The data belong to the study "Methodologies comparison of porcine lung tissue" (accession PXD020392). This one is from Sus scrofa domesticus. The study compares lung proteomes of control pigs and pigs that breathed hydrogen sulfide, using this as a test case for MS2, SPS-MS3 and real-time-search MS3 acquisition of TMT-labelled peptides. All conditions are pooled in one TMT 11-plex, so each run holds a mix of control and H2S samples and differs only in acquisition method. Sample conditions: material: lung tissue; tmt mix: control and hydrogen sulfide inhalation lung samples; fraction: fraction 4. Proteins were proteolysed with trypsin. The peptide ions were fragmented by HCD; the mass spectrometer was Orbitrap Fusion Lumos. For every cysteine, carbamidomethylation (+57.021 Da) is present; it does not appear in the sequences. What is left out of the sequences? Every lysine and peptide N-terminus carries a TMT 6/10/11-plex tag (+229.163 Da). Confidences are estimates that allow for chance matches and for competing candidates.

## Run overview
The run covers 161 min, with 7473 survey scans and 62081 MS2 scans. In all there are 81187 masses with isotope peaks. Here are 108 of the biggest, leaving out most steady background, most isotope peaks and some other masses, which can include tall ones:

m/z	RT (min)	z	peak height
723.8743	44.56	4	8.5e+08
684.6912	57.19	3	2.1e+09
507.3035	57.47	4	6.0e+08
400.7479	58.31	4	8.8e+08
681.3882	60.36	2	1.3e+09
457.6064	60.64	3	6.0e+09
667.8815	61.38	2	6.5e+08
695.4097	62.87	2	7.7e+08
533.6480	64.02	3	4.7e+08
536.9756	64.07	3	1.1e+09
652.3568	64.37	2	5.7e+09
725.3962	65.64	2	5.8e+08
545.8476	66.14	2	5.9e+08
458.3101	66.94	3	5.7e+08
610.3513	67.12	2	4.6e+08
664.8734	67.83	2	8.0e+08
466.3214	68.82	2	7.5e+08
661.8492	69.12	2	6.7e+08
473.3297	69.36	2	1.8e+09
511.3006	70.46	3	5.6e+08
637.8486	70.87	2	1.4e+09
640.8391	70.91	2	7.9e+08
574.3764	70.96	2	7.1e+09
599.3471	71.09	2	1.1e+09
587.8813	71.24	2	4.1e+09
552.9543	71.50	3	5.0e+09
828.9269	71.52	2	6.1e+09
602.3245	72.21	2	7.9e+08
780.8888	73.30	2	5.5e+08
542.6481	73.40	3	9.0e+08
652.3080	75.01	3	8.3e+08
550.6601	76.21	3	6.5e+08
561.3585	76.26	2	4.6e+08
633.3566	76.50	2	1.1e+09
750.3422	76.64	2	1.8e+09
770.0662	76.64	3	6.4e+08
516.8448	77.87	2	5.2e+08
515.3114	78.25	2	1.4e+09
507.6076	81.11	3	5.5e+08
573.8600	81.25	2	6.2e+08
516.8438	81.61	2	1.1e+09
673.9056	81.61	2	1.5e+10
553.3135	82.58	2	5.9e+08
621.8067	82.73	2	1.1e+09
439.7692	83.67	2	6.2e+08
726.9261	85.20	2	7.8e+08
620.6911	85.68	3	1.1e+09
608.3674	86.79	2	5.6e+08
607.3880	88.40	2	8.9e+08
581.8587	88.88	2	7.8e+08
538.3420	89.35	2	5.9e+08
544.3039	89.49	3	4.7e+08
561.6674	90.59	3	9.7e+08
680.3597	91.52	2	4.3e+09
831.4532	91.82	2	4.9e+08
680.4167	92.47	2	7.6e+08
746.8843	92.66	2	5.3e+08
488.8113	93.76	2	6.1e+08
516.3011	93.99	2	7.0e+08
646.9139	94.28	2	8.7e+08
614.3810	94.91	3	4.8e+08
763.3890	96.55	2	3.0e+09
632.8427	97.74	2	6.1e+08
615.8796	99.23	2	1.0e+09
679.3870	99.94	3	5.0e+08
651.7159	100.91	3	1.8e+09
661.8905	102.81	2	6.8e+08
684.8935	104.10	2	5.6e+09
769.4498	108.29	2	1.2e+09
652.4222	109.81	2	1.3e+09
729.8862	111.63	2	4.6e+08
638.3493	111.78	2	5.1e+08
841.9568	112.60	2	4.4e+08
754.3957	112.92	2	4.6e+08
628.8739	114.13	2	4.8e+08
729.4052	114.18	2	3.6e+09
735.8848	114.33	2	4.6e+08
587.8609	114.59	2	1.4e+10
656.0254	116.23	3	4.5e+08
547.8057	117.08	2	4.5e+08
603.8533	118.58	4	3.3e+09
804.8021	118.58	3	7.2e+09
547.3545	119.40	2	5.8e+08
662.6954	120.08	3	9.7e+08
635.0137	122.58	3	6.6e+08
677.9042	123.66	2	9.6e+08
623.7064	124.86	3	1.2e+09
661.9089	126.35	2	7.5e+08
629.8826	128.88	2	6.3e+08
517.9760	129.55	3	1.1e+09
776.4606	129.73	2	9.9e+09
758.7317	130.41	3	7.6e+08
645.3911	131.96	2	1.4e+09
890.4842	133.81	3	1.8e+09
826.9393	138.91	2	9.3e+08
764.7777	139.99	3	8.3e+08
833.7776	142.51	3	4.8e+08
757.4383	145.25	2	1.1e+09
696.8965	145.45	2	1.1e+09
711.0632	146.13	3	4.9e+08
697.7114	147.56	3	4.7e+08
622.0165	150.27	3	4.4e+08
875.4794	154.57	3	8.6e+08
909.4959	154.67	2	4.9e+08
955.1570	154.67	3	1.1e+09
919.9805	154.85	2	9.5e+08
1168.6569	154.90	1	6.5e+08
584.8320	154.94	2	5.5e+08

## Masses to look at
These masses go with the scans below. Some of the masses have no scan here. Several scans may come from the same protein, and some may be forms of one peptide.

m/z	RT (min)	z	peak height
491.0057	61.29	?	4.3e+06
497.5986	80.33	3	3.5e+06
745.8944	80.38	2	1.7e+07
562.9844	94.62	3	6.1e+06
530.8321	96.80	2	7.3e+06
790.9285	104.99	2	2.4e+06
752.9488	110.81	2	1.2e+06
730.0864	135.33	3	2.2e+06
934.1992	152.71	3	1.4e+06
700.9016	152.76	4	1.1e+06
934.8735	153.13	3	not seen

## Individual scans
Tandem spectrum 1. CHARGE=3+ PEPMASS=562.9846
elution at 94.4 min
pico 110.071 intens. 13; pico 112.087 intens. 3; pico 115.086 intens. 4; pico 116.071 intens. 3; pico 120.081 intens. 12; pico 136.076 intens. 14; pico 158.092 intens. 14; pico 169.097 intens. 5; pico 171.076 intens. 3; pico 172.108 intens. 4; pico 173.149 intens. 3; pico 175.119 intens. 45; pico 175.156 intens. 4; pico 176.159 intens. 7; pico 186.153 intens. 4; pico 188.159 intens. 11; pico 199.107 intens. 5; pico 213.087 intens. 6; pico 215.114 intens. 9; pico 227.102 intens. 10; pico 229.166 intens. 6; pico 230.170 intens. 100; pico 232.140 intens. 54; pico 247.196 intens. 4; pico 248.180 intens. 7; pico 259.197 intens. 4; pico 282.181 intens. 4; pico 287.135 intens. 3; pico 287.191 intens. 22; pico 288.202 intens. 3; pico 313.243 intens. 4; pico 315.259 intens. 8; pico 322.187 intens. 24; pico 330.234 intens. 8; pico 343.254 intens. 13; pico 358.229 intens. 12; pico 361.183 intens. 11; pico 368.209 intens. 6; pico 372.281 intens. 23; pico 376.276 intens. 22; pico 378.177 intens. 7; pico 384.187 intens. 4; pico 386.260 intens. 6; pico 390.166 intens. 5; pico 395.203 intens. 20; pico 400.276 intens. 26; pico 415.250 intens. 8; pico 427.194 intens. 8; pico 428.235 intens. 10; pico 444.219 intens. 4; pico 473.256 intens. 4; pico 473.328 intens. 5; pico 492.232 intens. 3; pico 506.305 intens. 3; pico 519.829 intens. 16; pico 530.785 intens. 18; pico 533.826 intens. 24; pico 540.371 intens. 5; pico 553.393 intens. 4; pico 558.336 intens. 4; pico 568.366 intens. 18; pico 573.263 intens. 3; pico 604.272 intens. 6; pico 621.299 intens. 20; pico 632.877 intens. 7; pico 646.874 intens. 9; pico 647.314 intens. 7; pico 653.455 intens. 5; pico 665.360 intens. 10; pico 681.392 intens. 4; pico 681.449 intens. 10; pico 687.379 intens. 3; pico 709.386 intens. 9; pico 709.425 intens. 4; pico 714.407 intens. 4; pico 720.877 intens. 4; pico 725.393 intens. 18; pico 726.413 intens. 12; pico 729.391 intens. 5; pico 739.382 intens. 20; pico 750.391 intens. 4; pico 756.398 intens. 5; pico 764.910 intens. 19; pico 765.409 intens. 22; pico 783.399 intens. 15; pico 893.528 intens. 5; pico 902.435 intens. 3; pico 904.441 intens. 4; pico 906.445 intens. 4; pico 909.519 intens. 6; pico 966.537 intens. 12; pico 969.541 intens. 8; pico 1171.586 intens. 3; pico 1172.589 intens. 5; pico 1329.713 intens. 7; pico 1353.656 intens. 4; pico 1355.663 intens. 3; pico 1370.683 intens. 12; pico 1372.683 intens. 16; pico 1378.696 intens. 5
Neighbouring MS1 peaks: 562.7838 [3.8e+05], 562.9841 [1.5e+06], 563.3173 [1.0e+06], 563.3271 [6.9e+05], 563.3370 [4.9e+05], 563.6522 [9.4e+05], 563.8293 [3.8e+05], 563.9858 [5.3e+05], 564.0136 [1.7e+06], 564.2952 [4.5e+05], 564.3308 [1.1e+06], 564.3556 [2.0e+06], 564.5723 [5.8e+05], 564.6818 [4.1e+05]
Ions assigned:
112.087: immonium R-NH3
120.081: immonium F
136.076: immonium Y
158.092: y1-NH3
175.119: y1
215.114: y2-NH3
230.170: whole tag
232.140: y2
330.234: a1
358.229: b1
378.177: y3-NH3
390.166: int. PEY
395.203: y3
415.250: b2
533.826: b5++
604.272: y5-NH3
621.299: y5
646.874: b7++
665.360: y9++
681.392: a4
709.386: b4
709.425: int. GFFK
1329.713: y9
Assignment: QGFFKPEYGR (99%)
Source protein: valine--tRNA ligase (A0A8D1LAQ7)

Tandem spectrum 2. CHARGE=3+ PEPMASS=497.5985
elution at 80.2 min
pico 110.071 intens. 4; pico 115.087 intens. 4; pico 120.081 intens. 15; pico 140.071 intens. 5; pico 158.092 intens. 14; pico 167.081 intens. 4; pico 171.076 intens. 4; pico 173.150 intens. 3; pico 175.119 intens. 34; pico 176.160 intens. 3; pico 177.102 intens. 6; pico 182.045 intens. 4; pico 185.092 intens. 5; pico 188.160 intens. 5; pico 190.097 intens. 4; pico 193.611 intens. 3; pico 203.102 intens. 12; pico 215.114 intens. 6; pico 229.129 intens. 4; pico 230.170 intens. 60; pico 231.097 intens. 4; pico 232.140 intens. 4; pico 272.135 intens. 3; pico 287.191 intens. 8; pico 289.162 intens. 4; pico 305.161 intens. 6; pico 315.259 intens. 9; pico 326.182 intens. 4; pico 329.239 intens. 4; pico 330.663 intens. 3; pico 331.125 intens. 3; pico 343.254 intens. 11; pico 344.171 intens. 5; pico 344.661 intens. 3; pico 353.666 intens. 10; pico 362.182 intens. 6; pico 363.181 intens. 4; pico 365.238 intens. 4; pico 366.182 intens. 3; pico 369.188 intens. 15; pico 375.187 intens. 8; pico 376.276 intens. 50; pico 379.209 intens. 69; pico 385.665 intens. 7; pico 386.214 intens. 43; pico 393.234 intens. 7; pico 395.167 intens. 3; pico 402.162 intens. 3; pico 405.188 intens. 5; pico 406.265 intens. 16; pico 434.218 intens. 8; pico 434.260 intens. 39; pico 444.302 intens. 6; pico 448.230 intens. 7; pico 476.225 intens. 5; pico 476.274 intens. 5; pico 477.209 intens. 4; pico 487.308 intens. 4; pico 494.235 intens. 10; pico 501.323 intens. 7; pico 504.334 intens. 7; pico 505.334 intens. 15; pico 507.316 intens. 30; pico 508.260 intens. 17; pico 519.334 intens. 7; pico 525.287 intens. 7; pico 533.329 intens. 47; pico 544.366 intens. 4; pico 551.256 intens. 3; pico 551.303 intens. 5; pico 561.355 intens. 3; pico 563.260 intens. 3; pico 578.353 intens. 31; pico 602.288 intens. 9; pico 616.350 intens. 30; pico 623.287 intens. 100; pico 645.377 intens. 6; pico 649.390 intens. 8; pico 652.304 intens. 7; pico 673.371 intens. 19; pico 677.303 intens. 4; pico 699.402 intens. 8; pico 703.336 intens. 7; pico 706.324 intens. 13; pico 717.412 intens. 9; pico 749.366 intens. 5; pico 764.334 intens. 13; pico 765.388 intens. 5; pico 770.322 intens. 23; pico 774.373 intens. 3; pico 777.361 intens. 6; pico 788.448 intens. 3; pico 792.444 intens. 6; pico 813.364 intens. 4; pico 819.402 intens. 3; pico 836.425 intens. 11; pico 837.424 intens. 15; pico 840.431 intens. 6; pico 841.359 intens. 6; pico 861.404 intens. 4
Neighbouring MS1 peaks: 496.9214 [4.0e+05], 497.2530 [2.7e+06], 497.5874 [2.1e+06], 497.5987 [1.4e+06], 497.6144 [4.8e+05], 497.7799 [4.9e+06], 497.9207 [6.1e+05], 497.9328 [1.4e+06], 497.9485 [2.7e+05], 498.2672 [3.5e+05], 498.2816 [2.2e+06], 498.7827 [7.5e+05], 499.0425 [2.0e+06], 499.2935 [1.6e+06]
Ions assigned:
120.081: immonium F
158.092: y1-NH3
175.119: y1
193.611: y4++
215.114: y2-NH3
230.170: whole tag
232.140: y2
272.135: y3-NH3
287.191: b1
289.162: y3
369.188: y4-NH3
386.214: y4
406.265: a2
434.260: b2
505.334: a3
533.329: b3
602.288: y6
699.402: b5-H2O
703.336: y7
717.412: b5
774.373: y8
788.448: b6
861.404: y9
Assignment: GFVPSATSEPGGR (99%)
Source protein: valine--tRNA ligase (A0A8D1LAQ7)
Probable second peptide in the scan: YDDM[Oxidation]AAAMK, 3+, precursor 497.25. Ions: y1 376.276, y2 507.316, b2 508.260, y3 578.353, b3 623.287, y4 649.390, b4 770.322, b5 841.359

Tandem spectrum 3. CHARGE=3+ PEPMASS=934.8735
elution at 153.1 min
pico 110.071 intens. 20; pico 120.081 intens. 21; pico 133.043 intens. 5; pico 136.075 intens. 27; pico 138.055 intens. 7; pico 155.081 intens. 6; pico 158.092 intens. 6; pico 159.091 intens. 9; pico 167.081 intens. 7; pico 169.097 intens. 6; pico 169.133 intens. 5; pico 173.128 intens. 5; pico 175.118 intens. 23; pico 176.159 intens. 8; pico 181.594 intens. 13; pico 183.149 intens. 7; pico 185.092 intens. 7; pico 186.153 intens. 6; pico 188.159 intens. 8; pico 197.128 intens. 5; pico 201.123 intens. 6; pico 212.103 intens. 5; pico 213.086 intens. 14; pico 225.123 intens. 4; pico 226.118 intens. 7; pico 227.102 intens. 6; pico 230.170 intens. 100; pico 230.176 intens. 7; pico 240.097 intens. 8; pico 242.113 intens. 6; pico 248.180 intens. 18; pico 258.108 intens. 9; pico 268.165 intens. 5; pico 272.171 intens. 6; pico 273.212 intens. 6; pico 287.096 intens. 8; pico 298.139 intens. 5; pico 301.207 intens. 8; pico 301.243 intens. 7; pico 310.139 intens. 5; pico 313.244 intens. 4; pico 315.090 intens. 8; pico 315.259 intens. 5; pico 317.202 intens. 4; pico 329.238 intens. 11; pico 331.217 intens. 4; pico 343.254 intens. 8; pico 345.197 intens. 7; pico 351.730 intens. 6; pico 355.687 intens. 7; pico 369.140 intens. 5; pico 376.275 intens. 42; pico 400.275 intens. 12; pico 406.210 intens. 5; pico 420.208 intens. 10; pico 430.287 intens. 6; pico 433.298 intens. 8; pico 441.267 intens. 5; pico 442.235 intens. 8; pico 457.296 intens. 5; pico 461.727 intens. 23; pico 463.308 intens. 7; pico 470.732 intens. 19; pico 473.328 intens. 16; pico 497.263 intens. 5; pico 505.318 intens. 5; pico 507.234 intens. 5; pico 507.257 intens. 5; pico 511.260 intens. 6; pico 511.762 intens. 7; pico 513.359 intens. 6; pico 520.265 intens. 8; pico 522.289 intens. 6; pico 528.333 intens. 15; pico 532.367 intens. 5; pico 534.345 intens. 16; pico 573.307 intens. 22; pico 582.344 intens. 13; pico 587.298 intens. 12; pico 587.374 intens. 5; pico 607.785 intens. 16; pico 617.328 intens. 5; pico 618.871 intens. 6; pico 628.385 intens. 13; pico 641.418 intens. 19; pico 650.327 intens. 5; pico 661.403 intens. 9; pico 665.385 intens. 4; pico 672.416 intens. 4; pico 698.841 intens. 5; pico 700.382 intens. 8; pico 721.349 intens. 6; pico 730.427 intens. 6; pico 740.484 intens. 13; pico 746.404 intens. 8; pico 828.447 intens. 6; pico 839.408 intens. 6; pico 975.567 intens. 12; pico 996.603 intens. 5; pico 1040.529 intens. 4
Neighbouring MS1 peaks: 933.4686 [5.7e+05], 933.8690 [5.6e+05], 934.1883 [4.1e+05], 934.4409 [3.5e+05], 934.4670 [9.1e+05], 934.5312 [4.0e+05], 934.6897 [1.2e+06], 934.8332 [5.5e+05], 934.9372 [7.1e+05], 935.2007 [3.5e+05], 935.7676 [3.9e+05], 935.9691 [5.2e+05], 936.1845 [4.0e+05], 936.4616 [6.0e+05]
Ions assigned:
230.170: whole tag
273.212: a1
301.207: b1
376.275: y1
400.275: b2
463.308: y2
528.333: b3
534.345: y3
641.418: b4
740.484: b5
975.567: y8
996.603: b7
Assignment: AVQLVQQVASSNGSILPSGLSASK isolated at M+3 (85%)
Source protein: BAR/IMD domain-containing adapter protein 2 (BAIAP2, A0A8D1ZMC7)

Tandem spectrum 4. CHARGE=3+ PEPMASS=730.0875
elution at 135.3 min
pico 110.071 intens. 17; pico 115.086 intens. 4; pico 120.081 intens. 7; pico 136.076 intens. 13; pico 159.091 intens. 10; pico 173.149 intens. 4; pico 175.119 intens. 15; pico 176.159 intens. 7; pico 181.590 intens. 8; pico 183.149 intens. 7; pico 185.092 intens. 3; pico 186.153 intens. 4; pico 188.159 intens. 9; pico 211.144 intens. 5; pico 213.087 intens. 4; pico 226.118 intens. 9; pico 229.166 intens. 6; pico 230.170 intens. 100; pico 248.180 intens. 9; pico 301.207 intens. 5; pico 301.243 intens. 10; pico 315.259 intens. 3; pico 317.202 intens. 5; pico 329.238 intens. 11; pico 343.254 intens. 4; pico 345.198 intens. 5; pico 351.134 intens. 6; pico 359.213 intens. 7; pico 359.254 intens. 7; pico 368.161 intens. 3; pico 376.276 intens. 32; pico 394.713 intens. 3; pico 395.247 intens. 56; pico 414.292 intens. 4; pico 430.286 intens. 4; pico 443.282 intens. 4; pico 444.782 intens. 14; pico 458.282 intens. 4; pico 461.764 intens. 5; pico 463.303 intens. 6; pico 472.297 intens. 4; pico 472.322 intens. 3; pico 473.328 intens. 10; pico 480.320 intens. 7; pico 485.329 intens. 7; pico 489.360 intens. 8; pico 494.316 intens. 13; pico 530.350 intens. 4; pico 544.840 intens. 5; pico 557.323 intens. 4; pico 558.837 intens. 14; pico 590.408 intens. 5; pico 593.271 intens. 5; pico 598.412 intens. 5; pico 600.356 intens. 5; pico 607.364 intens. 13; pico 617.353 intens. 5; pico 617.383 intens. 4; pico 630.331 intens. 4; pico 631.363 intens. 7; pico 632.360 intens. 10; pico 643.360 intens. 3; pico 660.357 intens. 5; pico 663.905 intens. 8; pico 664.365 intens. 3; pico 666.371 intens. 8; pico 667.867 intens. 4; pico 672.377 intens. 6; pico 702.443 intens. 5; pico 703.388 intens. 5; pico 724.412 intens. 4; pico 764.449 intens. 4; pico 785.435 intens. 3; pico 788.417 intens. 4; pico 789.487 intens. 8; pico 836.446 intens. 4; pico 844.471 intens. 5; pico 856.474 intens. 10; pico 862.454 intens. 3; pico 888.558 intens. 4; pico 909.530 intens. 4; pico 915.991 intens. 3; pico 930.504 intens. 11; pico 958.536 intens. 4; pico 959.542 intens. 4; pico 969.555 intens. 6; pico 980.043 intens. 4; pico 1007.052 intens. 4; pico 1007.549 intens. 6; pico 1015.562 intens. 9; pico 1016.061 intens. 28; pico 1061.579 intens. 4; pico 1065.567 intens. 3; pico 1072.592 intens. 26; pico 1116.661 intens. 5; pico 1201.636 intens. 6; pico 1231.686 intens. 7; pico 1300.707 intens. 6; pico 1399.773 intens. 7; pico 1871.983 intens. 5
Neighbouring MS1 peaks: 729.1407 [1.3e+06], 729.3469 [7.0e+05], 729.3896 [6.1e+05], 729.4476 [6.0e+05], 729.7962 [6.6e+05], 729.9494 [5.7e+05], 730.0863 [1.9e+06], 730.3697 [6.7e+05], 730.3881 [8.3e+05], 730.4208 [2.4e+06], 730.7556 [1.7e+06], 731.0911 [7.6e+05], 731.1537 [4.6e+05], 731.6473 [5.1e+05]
Ions assigned:
136.076: immonium Y
159.091: immonium W
230.170: whole tag
317.202: b1
368.161: y2
395.247: b3++
444.782: b4++
494.316: b5++
558.837: b6++
593.271: y4
607.364: b7++
663.905: b8++
724.412: parent-NH3+++
789.487: b3
862.454: y6
888.558: b4
1072.592: y8
1116.661: b6
1201.636: y9
1300.707: y10
1399.773: y11
Assignment: SKDVVEPLLRPQWY (99%)
Source protein: valine--tRNA ligase (A0A8D1LAQ7)

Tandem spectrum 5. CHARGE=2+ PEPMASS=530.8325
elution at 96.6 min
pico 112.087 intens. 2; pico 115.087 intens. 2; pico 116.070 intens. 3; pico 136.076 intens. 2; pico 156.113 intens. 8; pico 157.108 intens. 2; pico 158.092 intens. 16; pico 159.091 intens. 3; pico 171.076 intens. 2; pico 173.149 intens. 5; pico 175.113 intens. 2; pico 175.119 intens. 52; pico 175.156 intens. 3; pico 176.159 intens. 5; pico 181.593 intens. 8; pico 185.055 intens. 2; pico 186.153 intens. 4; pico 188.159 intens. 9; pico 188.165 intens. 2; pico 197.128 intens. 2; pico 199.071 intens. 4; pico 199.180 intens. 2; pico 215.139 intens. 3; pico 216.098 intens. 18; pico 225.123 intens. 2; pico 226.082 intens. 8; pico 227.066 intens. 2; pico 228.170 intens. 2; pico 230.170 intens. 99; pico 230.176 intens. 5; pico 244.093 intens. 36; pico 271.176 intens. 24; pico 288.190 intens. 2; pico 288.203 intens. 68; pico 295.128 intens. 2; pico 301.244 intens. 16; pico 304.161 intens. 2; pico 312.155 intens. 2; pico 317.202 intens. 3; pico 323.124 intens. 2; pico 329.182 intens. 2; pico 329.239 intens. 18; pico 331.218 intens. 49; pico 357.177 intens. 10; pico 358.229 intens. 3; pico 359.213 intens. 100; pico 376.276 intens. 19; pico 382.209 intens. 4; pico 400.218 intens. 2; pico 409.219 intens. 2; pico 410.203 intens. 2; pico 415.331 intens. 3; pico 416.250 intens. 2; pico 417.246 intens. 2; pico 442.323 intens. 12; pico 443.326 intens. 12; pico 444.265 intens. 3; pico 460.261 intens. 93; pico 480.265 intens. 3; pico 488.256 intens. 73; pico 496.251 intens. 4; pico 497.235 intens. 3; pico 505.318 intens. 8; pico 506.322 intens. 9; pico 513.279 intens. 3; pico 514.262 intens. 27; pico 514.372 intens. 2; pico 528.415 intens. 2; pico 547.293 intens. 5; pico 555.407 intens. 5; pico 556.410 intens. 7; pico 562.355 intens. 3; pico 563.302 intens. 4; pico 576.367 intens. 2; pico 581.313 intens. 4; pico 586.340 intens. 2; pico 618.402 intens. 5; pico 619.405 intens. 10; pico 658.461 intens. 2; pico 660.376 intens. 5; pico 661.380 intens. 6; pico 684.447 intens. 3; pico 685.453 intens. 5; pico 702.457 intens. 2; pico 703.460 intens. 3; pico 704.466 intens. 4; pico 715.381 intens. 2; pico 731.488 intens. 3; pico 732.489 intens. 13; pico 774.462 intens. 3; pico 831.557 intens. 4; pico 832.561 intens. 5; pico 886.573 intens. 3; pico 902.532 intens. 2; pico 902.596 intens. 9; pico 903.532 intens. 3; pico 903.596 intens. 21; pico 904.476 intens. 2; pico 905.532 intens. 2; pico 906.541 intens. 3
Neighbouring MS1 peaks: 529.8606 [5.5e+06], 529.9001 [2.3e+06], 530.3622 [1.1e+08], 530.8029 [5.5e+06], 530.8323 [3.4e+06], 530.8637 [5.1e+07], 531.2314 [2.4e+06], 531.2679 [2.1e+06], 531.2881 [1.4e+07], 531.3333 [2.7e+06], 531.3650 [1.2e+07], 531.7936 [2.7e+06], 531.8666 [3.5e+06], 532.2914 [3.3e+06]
Ions assigned:
112.087: immonium R-NH3
157.108: y1-H2O
158.092: y1-NH3
175.119: y1
230.170: whole tag
271.176: y2-NH3
288.203: y2
331.218: a1
359.213: b1
460.261: b2
514.372: y4
547.293: b3
660.376: b4
702.457: y6
Assignment: ETSLLLR (90%)
Source protein: Ras association (RalGDS/AF-6) and pleckstrin homology domains 1 (A0A8D1RL14)

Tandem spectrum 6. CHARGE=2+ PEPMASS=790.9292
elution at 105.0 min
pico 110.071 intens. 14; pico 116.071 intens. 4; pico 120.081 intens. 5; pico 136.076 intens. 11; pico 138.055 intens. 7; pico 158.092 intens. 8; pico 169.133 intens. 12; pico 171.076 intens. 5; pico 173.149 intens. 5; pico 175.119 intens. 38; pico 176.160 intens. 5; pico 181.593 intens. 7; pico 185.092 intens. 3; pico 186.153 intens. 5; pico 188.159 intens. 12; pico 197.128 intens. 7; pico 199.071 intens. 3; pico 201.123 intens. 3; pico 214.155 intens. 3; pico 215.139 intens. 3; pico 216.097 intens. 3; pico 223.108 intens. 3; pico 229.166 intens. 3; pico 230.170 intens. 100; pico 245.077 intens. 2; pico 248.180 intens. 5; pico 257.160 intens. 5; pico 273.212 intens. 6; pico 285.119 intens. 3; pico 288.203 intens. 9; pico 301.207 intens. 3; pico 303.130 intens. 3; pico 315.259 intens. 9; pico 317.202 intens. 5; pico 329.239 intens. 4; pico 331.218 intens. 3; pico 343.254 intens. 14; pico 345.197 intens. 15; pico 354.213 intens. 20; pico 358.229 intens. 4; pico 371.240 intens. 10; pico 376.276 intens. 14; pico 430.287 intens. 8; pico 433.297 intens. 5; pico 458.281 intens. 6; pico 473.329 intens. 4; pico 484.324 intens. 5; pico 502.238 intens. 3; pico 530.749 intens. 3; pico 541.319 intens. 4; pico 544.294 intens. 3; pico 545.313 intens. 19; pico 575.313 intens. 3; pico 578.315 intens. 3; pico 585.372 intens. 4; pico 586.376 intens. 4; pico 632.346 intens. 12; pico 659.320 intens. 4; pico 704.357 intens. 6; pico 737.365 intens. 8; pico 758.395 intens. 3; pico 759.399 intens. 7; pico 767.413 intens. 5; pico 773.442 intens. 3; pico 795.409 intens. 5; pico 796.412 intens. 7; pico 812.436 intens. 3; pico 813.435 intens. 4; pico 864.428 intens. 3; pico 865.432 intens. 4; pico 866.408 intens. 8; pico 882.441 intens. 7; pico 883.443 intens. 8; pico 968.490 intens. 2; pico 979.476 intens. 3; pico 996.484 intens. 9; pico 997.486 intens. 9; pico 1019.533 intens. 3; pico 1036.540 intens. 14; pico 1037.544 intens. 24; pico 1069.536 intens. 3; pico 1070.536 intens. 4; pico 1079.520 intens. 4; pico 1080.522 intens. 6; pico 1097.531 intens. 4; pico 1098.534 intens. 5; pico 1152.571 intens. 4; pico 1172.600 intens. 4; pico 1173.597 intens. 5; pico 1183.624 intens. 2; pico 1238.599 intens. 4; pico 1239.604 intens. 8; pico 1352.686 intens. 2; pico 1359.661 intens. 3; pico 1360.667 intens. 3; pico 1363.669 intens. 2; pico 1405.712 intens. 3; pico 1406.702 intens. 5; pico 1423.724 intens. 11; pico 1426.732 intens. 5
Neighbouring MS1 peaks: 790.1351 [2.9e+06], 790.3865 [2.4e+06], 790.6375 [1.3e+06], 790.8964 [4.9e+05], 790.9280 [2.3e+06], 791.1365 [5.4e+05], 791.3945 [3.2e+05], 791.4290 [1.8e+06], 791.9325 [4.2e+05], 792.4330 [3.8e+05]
Ions assigned:
136.076: immonium Y
158.092: y1-NH3
175.119: y1
230.170: whole tag
257.160: y2-NH3
285.119: int. SNT-H2O
303.130: int. SNT
315.259: a1
343.254: b1
354.213: y3-NH3
371.240: y3
430.287: b2
484.324: y4
545.313: b3
585.372: y5
632.346: b4
767.413: a5
795.409: b5
864.428: b6-H2O
882.441: b6
883.443: b6 M+1
968.490: a7
996.484: b7
997.486: b7 M+1
1036.540: y9
1069.536: a8
1079.520: b8-H2O
1097.531: b8
1098.534: b8 M+1
1238.599: y11
Assignment: LSDSYSNTLPVR (99%)
Source protein: BAR/IMD domain-containing adapter protein 2 (BAIAP2, A0A8D1ZMC7)

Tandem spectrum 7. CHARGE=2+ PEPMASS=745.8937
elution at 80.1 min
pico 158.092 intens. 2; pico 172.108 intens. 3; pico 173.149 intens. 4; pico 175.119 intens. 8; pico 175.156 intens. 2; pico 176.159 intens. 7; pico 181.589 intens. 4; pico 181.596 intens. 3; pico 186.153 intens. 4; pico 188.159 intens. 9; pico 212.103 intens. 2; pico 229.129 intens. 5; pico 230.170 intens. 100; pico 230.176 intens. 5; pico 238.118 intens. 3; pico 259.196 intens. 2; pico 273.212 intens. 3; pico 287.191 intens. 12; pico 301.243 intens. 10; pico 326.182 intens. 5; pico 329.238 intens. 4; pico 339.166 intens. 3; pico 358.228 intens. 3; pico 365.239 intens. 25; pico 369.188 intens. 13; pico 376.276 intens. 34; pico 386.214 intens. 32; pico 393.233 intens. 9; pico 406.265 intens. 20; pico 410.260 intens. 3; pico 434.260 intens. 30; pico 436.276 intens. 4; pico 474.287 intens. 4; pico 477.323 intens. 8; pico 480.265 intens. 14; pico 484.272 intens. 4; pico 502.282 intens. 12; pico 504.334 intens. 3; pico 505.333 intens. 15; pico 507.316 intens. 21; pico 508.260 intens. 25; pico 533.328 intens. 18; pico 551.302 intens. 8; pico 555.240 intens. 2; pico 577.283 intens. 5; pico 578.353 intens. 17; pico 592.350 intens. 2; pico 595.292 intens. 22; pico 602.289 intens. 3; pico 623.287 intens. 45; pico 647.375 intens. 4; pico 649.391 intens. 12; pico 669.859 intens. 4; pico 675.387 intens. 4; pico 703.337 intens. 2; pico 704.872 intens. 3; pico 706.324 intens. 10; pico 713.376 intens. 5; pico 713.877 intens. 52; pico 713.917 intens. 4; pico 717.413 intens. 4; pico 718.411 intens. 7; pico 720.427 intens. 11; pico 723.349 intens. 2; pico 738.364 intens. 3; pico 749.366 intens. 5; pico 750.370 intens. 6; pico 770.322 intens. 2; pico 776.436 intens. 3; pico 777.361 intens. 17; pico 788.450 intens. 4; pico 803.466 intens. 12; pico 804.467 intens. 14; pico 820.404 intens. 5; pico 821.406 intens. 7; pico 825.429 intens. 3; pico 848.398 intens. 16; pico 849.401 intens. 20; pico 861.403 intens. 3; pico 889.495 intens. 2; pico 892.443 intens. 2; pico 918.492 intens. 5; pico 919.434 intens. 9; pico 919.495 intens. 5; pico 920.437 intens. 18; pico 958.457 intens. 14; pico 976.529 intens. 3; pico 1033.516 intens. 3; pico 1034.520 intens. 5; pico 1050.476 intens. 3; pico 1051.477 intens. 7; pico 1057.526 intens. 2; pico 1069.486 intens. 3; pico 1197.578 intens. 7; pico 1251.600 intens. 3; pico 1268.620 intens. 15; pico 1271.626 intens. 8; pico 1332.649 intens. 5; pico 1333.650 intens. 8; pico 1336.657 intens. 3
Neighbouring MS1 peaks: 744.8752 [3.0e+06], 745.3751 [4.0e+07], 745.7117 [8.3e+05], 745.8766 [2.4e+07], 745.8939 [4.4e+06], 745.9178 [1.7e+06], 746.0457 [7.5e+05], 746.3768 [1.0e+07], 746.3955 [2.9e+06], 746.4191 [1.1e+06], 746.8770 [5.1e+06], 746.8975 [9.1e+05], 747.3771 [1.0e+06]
The same neutral mass as scan 2, in a different charge state and at about the same time. Shared peaks include that scan's b3, b5, b6, y1, y4, y6, y7 and y9.
Ions assigned:
158.092: y1-NH3
175.119: y1
230.170: whole tag
259.196: a1
287.191: b1
369.188: y4-NH3
386.214: y4
406.265: a2
434.260: b2
505.333: a3
533.328: b3
602.289: y6
703.337: y7
717.413: b5
788.450: b6
861.403: y9
889.495: b7
958.457: y10
976.529: b8
1057.526: y11
Assignment: GFVPSATSEPGGR (99%)
Source protein: valine--tRNA ligase (A0A8D1LAQ7)
Probable second peptide in the scan: YDDM[Oxidation]AAAMK, 2+, precursor 745.38. Ions: y1 376.276, y2 507.316, b2 508.260, y3 578.353, b3 623.287, y4 649.391, y5 720.427, b4 770.322

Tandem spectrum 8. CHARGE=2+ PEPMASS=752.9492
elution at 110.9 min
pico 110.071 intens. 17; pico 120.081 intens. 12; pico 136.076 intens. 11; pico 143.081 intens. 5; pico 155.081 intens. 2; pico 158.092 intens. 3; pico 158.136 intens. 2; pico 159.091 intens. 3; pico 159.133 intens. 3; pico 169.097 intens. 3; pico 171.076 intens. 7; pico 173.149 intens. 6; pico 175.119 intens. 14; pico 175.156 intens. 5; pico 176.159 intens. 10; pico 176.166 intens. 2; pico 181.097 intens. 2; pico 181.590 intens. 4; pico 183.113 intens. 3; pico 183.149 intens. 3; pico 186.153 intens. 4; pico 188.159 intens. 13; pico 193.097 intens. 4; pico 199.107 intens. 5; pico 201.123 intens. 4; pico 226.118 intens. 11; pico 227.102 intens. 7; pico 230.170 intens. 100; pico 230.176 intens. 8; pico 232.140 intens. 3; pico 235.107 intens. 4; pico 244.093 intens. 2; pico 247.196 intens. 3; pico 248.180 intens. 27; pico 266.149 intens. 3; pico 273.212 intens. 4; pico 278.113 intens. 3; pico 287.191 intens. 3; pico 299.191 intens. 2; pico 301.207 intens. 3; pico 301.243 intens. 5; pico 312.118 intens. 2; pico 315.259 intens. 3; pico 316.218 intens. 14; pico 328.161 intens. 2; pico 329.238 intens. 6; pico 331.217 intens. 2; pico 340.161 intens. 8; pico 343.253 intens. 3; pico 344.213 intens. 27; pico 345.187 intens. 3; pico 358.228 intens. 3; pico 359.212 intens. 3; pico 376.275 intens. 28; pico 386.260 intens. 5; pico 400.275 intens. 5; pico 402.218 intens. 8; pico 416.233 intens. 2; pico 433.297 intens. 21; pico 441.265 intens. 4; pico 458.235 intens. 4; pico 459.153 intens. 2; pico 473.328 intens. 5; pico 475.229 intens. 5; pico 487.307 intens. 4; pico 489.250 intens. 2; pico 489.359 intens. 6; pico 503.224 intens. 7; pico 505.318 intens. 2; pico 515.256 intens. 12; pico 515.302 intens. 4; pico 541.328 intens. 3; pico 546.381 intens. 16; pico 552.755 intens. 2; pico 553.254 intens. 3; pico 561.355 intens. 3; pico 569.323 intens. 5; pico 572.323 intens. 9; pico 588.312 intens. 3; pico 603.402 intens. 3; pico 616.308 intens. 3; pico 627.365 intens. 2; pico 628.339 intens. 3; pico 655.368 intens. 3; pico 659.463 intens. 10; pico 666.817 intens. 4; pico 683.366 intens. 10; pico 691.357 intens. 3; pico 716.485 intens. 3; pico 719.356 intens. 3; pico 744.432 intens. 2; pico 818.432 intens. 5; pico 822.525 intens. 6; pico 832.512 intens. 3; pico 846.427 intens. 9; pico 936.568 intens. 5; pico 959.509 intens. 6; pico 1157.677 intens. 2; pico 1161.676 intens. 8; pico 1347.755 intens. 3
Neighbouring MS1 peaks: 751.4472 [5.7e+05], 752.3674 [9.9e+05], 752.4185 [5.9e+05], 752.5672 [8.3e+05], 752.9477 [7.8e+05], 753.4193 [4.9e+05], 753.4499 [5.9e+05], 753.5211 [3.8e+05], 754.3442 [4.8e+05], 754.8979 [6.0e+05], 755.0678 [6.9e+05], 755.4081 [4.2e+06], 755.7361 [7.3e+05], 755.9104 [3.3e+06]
Ions assigned:
136.076: immonium Y
230.170: whole tag
316.218: a1
340.161: int. PQN
344.213: b1
376.275: y1
433.297: y2
441.265: b2
503.224: int. PQNY
541.328: a3
546.381: y3
569.323: b3
616.308: int. PQNYL
655.368: a4
659.463: y4
683.366: b4
744.432: parent-NH3++
818.432: a5
822.525: y5
846.427: b5
936.568: y6
959.509: b6
1161.676: y8
Assignment: NPQNYLLGK (99%)
Source protein: Ras association (RalGDS/AF-6) and pleckstrin homology domains 1 (A0A8D1RL14)

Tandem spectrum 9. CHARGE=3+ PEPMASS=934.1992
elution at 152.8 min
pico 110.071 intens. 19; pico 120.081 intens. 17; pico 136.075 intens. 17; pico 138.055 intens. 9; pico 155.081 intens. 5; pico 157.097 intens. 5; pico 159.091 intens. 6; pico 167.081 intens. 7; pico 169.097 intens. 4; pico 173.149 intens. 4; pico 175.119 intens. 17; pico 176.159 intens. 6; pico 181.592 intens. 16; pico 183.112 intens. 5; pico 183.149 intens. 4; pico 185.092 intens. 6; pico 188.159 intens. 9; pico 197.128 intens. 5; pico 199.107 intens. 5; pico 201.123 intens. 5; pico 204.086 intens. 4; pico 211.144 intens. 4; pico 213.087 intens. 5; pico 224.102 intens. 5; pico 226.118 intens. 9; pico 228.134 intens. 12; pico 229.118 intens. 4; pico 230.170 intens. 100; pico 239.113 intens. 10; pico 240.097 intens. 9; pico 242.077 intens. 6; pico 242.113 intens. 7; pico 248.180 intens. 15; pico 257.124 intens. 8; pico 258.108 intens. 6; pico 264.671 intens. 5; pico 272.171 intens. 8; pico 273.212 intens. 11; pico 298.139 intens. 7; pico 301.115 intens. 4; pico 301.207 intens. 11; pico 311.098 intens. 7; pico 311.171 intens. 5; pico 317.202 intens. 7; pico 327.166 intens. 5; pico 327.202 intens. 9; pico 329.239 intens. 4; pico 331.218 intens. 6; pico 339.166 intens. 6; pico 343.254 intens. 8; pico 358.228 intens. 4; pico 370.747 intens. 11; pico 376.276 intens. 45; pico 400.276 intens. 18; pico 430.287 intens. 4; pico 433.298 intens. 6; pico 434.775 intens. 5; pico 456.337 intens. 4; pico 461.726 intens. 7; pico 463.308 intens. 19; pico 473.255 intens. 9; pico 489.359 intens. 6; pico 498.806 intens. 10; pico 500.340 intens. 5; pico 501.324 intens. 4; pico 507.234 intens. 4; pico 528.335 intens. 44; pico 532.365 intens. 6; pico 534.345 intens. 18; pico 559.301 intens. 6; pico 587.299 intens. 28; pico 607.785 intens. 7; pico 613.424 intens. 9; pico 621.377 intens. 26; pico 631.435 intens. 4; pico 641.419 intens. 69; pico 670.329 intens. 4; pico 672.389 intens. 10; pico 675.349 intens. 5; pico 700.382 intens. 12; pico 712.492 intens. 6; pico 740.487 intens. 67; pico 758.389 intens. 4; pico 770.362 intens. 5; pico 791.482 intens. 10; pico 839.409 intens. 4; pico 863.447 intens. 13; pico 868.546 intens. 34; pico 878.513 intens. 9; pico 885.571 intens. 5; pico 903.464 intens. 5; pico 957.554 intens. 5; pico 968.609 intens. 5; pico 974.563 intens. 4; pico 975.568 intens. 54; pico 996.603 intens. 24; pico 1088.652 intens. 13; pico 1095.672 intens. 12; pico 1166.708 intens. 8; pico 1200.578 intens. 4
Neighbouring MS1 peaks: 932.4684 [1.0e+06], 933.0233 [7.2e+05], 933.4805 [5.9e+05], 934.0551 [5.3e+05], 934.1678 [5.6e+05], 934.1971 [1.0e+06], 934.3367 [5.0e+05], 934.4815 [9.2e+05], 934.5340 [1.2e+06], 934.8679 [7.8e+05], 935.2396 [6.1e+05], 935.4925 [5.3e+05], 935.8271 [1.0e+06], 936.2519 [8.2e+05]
Ions assigned:
157.097: int. PS-CO
167.081: int. PS-H2O
183.112: int. SI-H2O
183.149: int. LP-CO
185.092: int. PS
201.123: int. SI
211.144: int. LP
224.102: int. PSG-H2O
228.134: int. VQ
230.170: whole tag
242.113: int. PSG
257.124: int. QQ
273.212: a1
301.207: b1
376.276: y1
400.276: b2
463.308: y2
500.340: a3
528.335: b3
534.345: y3
613.424: a4
621.377: y4
641.419: b4
712.492: a5
740.487: b5
791.482: y6
868.546: b6
878.513: y7
957.554: y8-H2O
968.609: a7
975.568: y8
996.603: b7
1088.652: y9
1095.672: b8
1166.708: b9
Assignment: AVQLVQQVASSN[Deamidated]GSILPSGLSASK (90%)
Source protein: BAR/IMD domain-containing adapter protein 2 (BAIAP2, A0A8D1ZMC7)

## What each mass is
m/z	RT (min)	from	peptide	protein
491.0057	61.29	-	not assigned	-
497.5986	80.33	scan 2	GFVPSATSEPGGR	valine--tRNA ligase (A0A8D1LAQ7)
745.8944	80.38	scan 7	GFVPSATSEPGGR	valine--tRNA ligase (A0A8D1LAQ7)
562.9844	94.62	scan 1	QGFFKPEYGR	valine--tRNA ligase (A0A8D1LAQ7)
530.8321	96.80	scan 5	ETSLLLR	Ras association (RalGDS/AF-6) and pleckstrin homology domains 1 (A0A8D1RL14)
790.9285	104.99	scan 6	LSDSYSNTLPVR	BAIAP2
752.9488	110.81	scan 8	NPQNYLLGK	Ras association (RalGDS/AF-6) and pleckstrin homology domains 1 (A0A8D1RL14)
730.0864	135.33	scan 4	SKDVVEPLLRPQWY	valine--tRNA ligase (A0A8D1LAQ7)
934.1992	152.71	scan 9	AVQLVQQVASSN[Deamidated]GSILPSGLSASK	BAIAP2
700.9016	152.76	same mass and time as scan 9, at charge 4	AVQLVQQVASSN[Deamidated]GSILPSGLSASK	BAIAP2
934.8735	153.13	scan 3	AVQLVQQVASSNGSILPSGLSASK isolated at M+3	BAIAP2

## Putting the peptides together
- Scans 1, 2, 4 and 7: 3 peptides of valine--tRNA ligase (A0A8D1LAQ7). These scans cover residues 317-326, 667-680 and 968-980 of its 1340 residues.
- Scans 3, 6 and 9: 2 peptides of BAR/IMD domain-containing adapter protein 2 (BAIAP2, A0A8D1ZMC7). These scans cover residues 240-263 and 334-345 of its 906 residues.
- Scans 5 and 8: 2 peptides of Ras association (RalGDS/AF-6) and pleckstrin homology domains 1 (A0A8D1RL14). These scans cover residues 294-300 and 430-438 of its 1330 residues.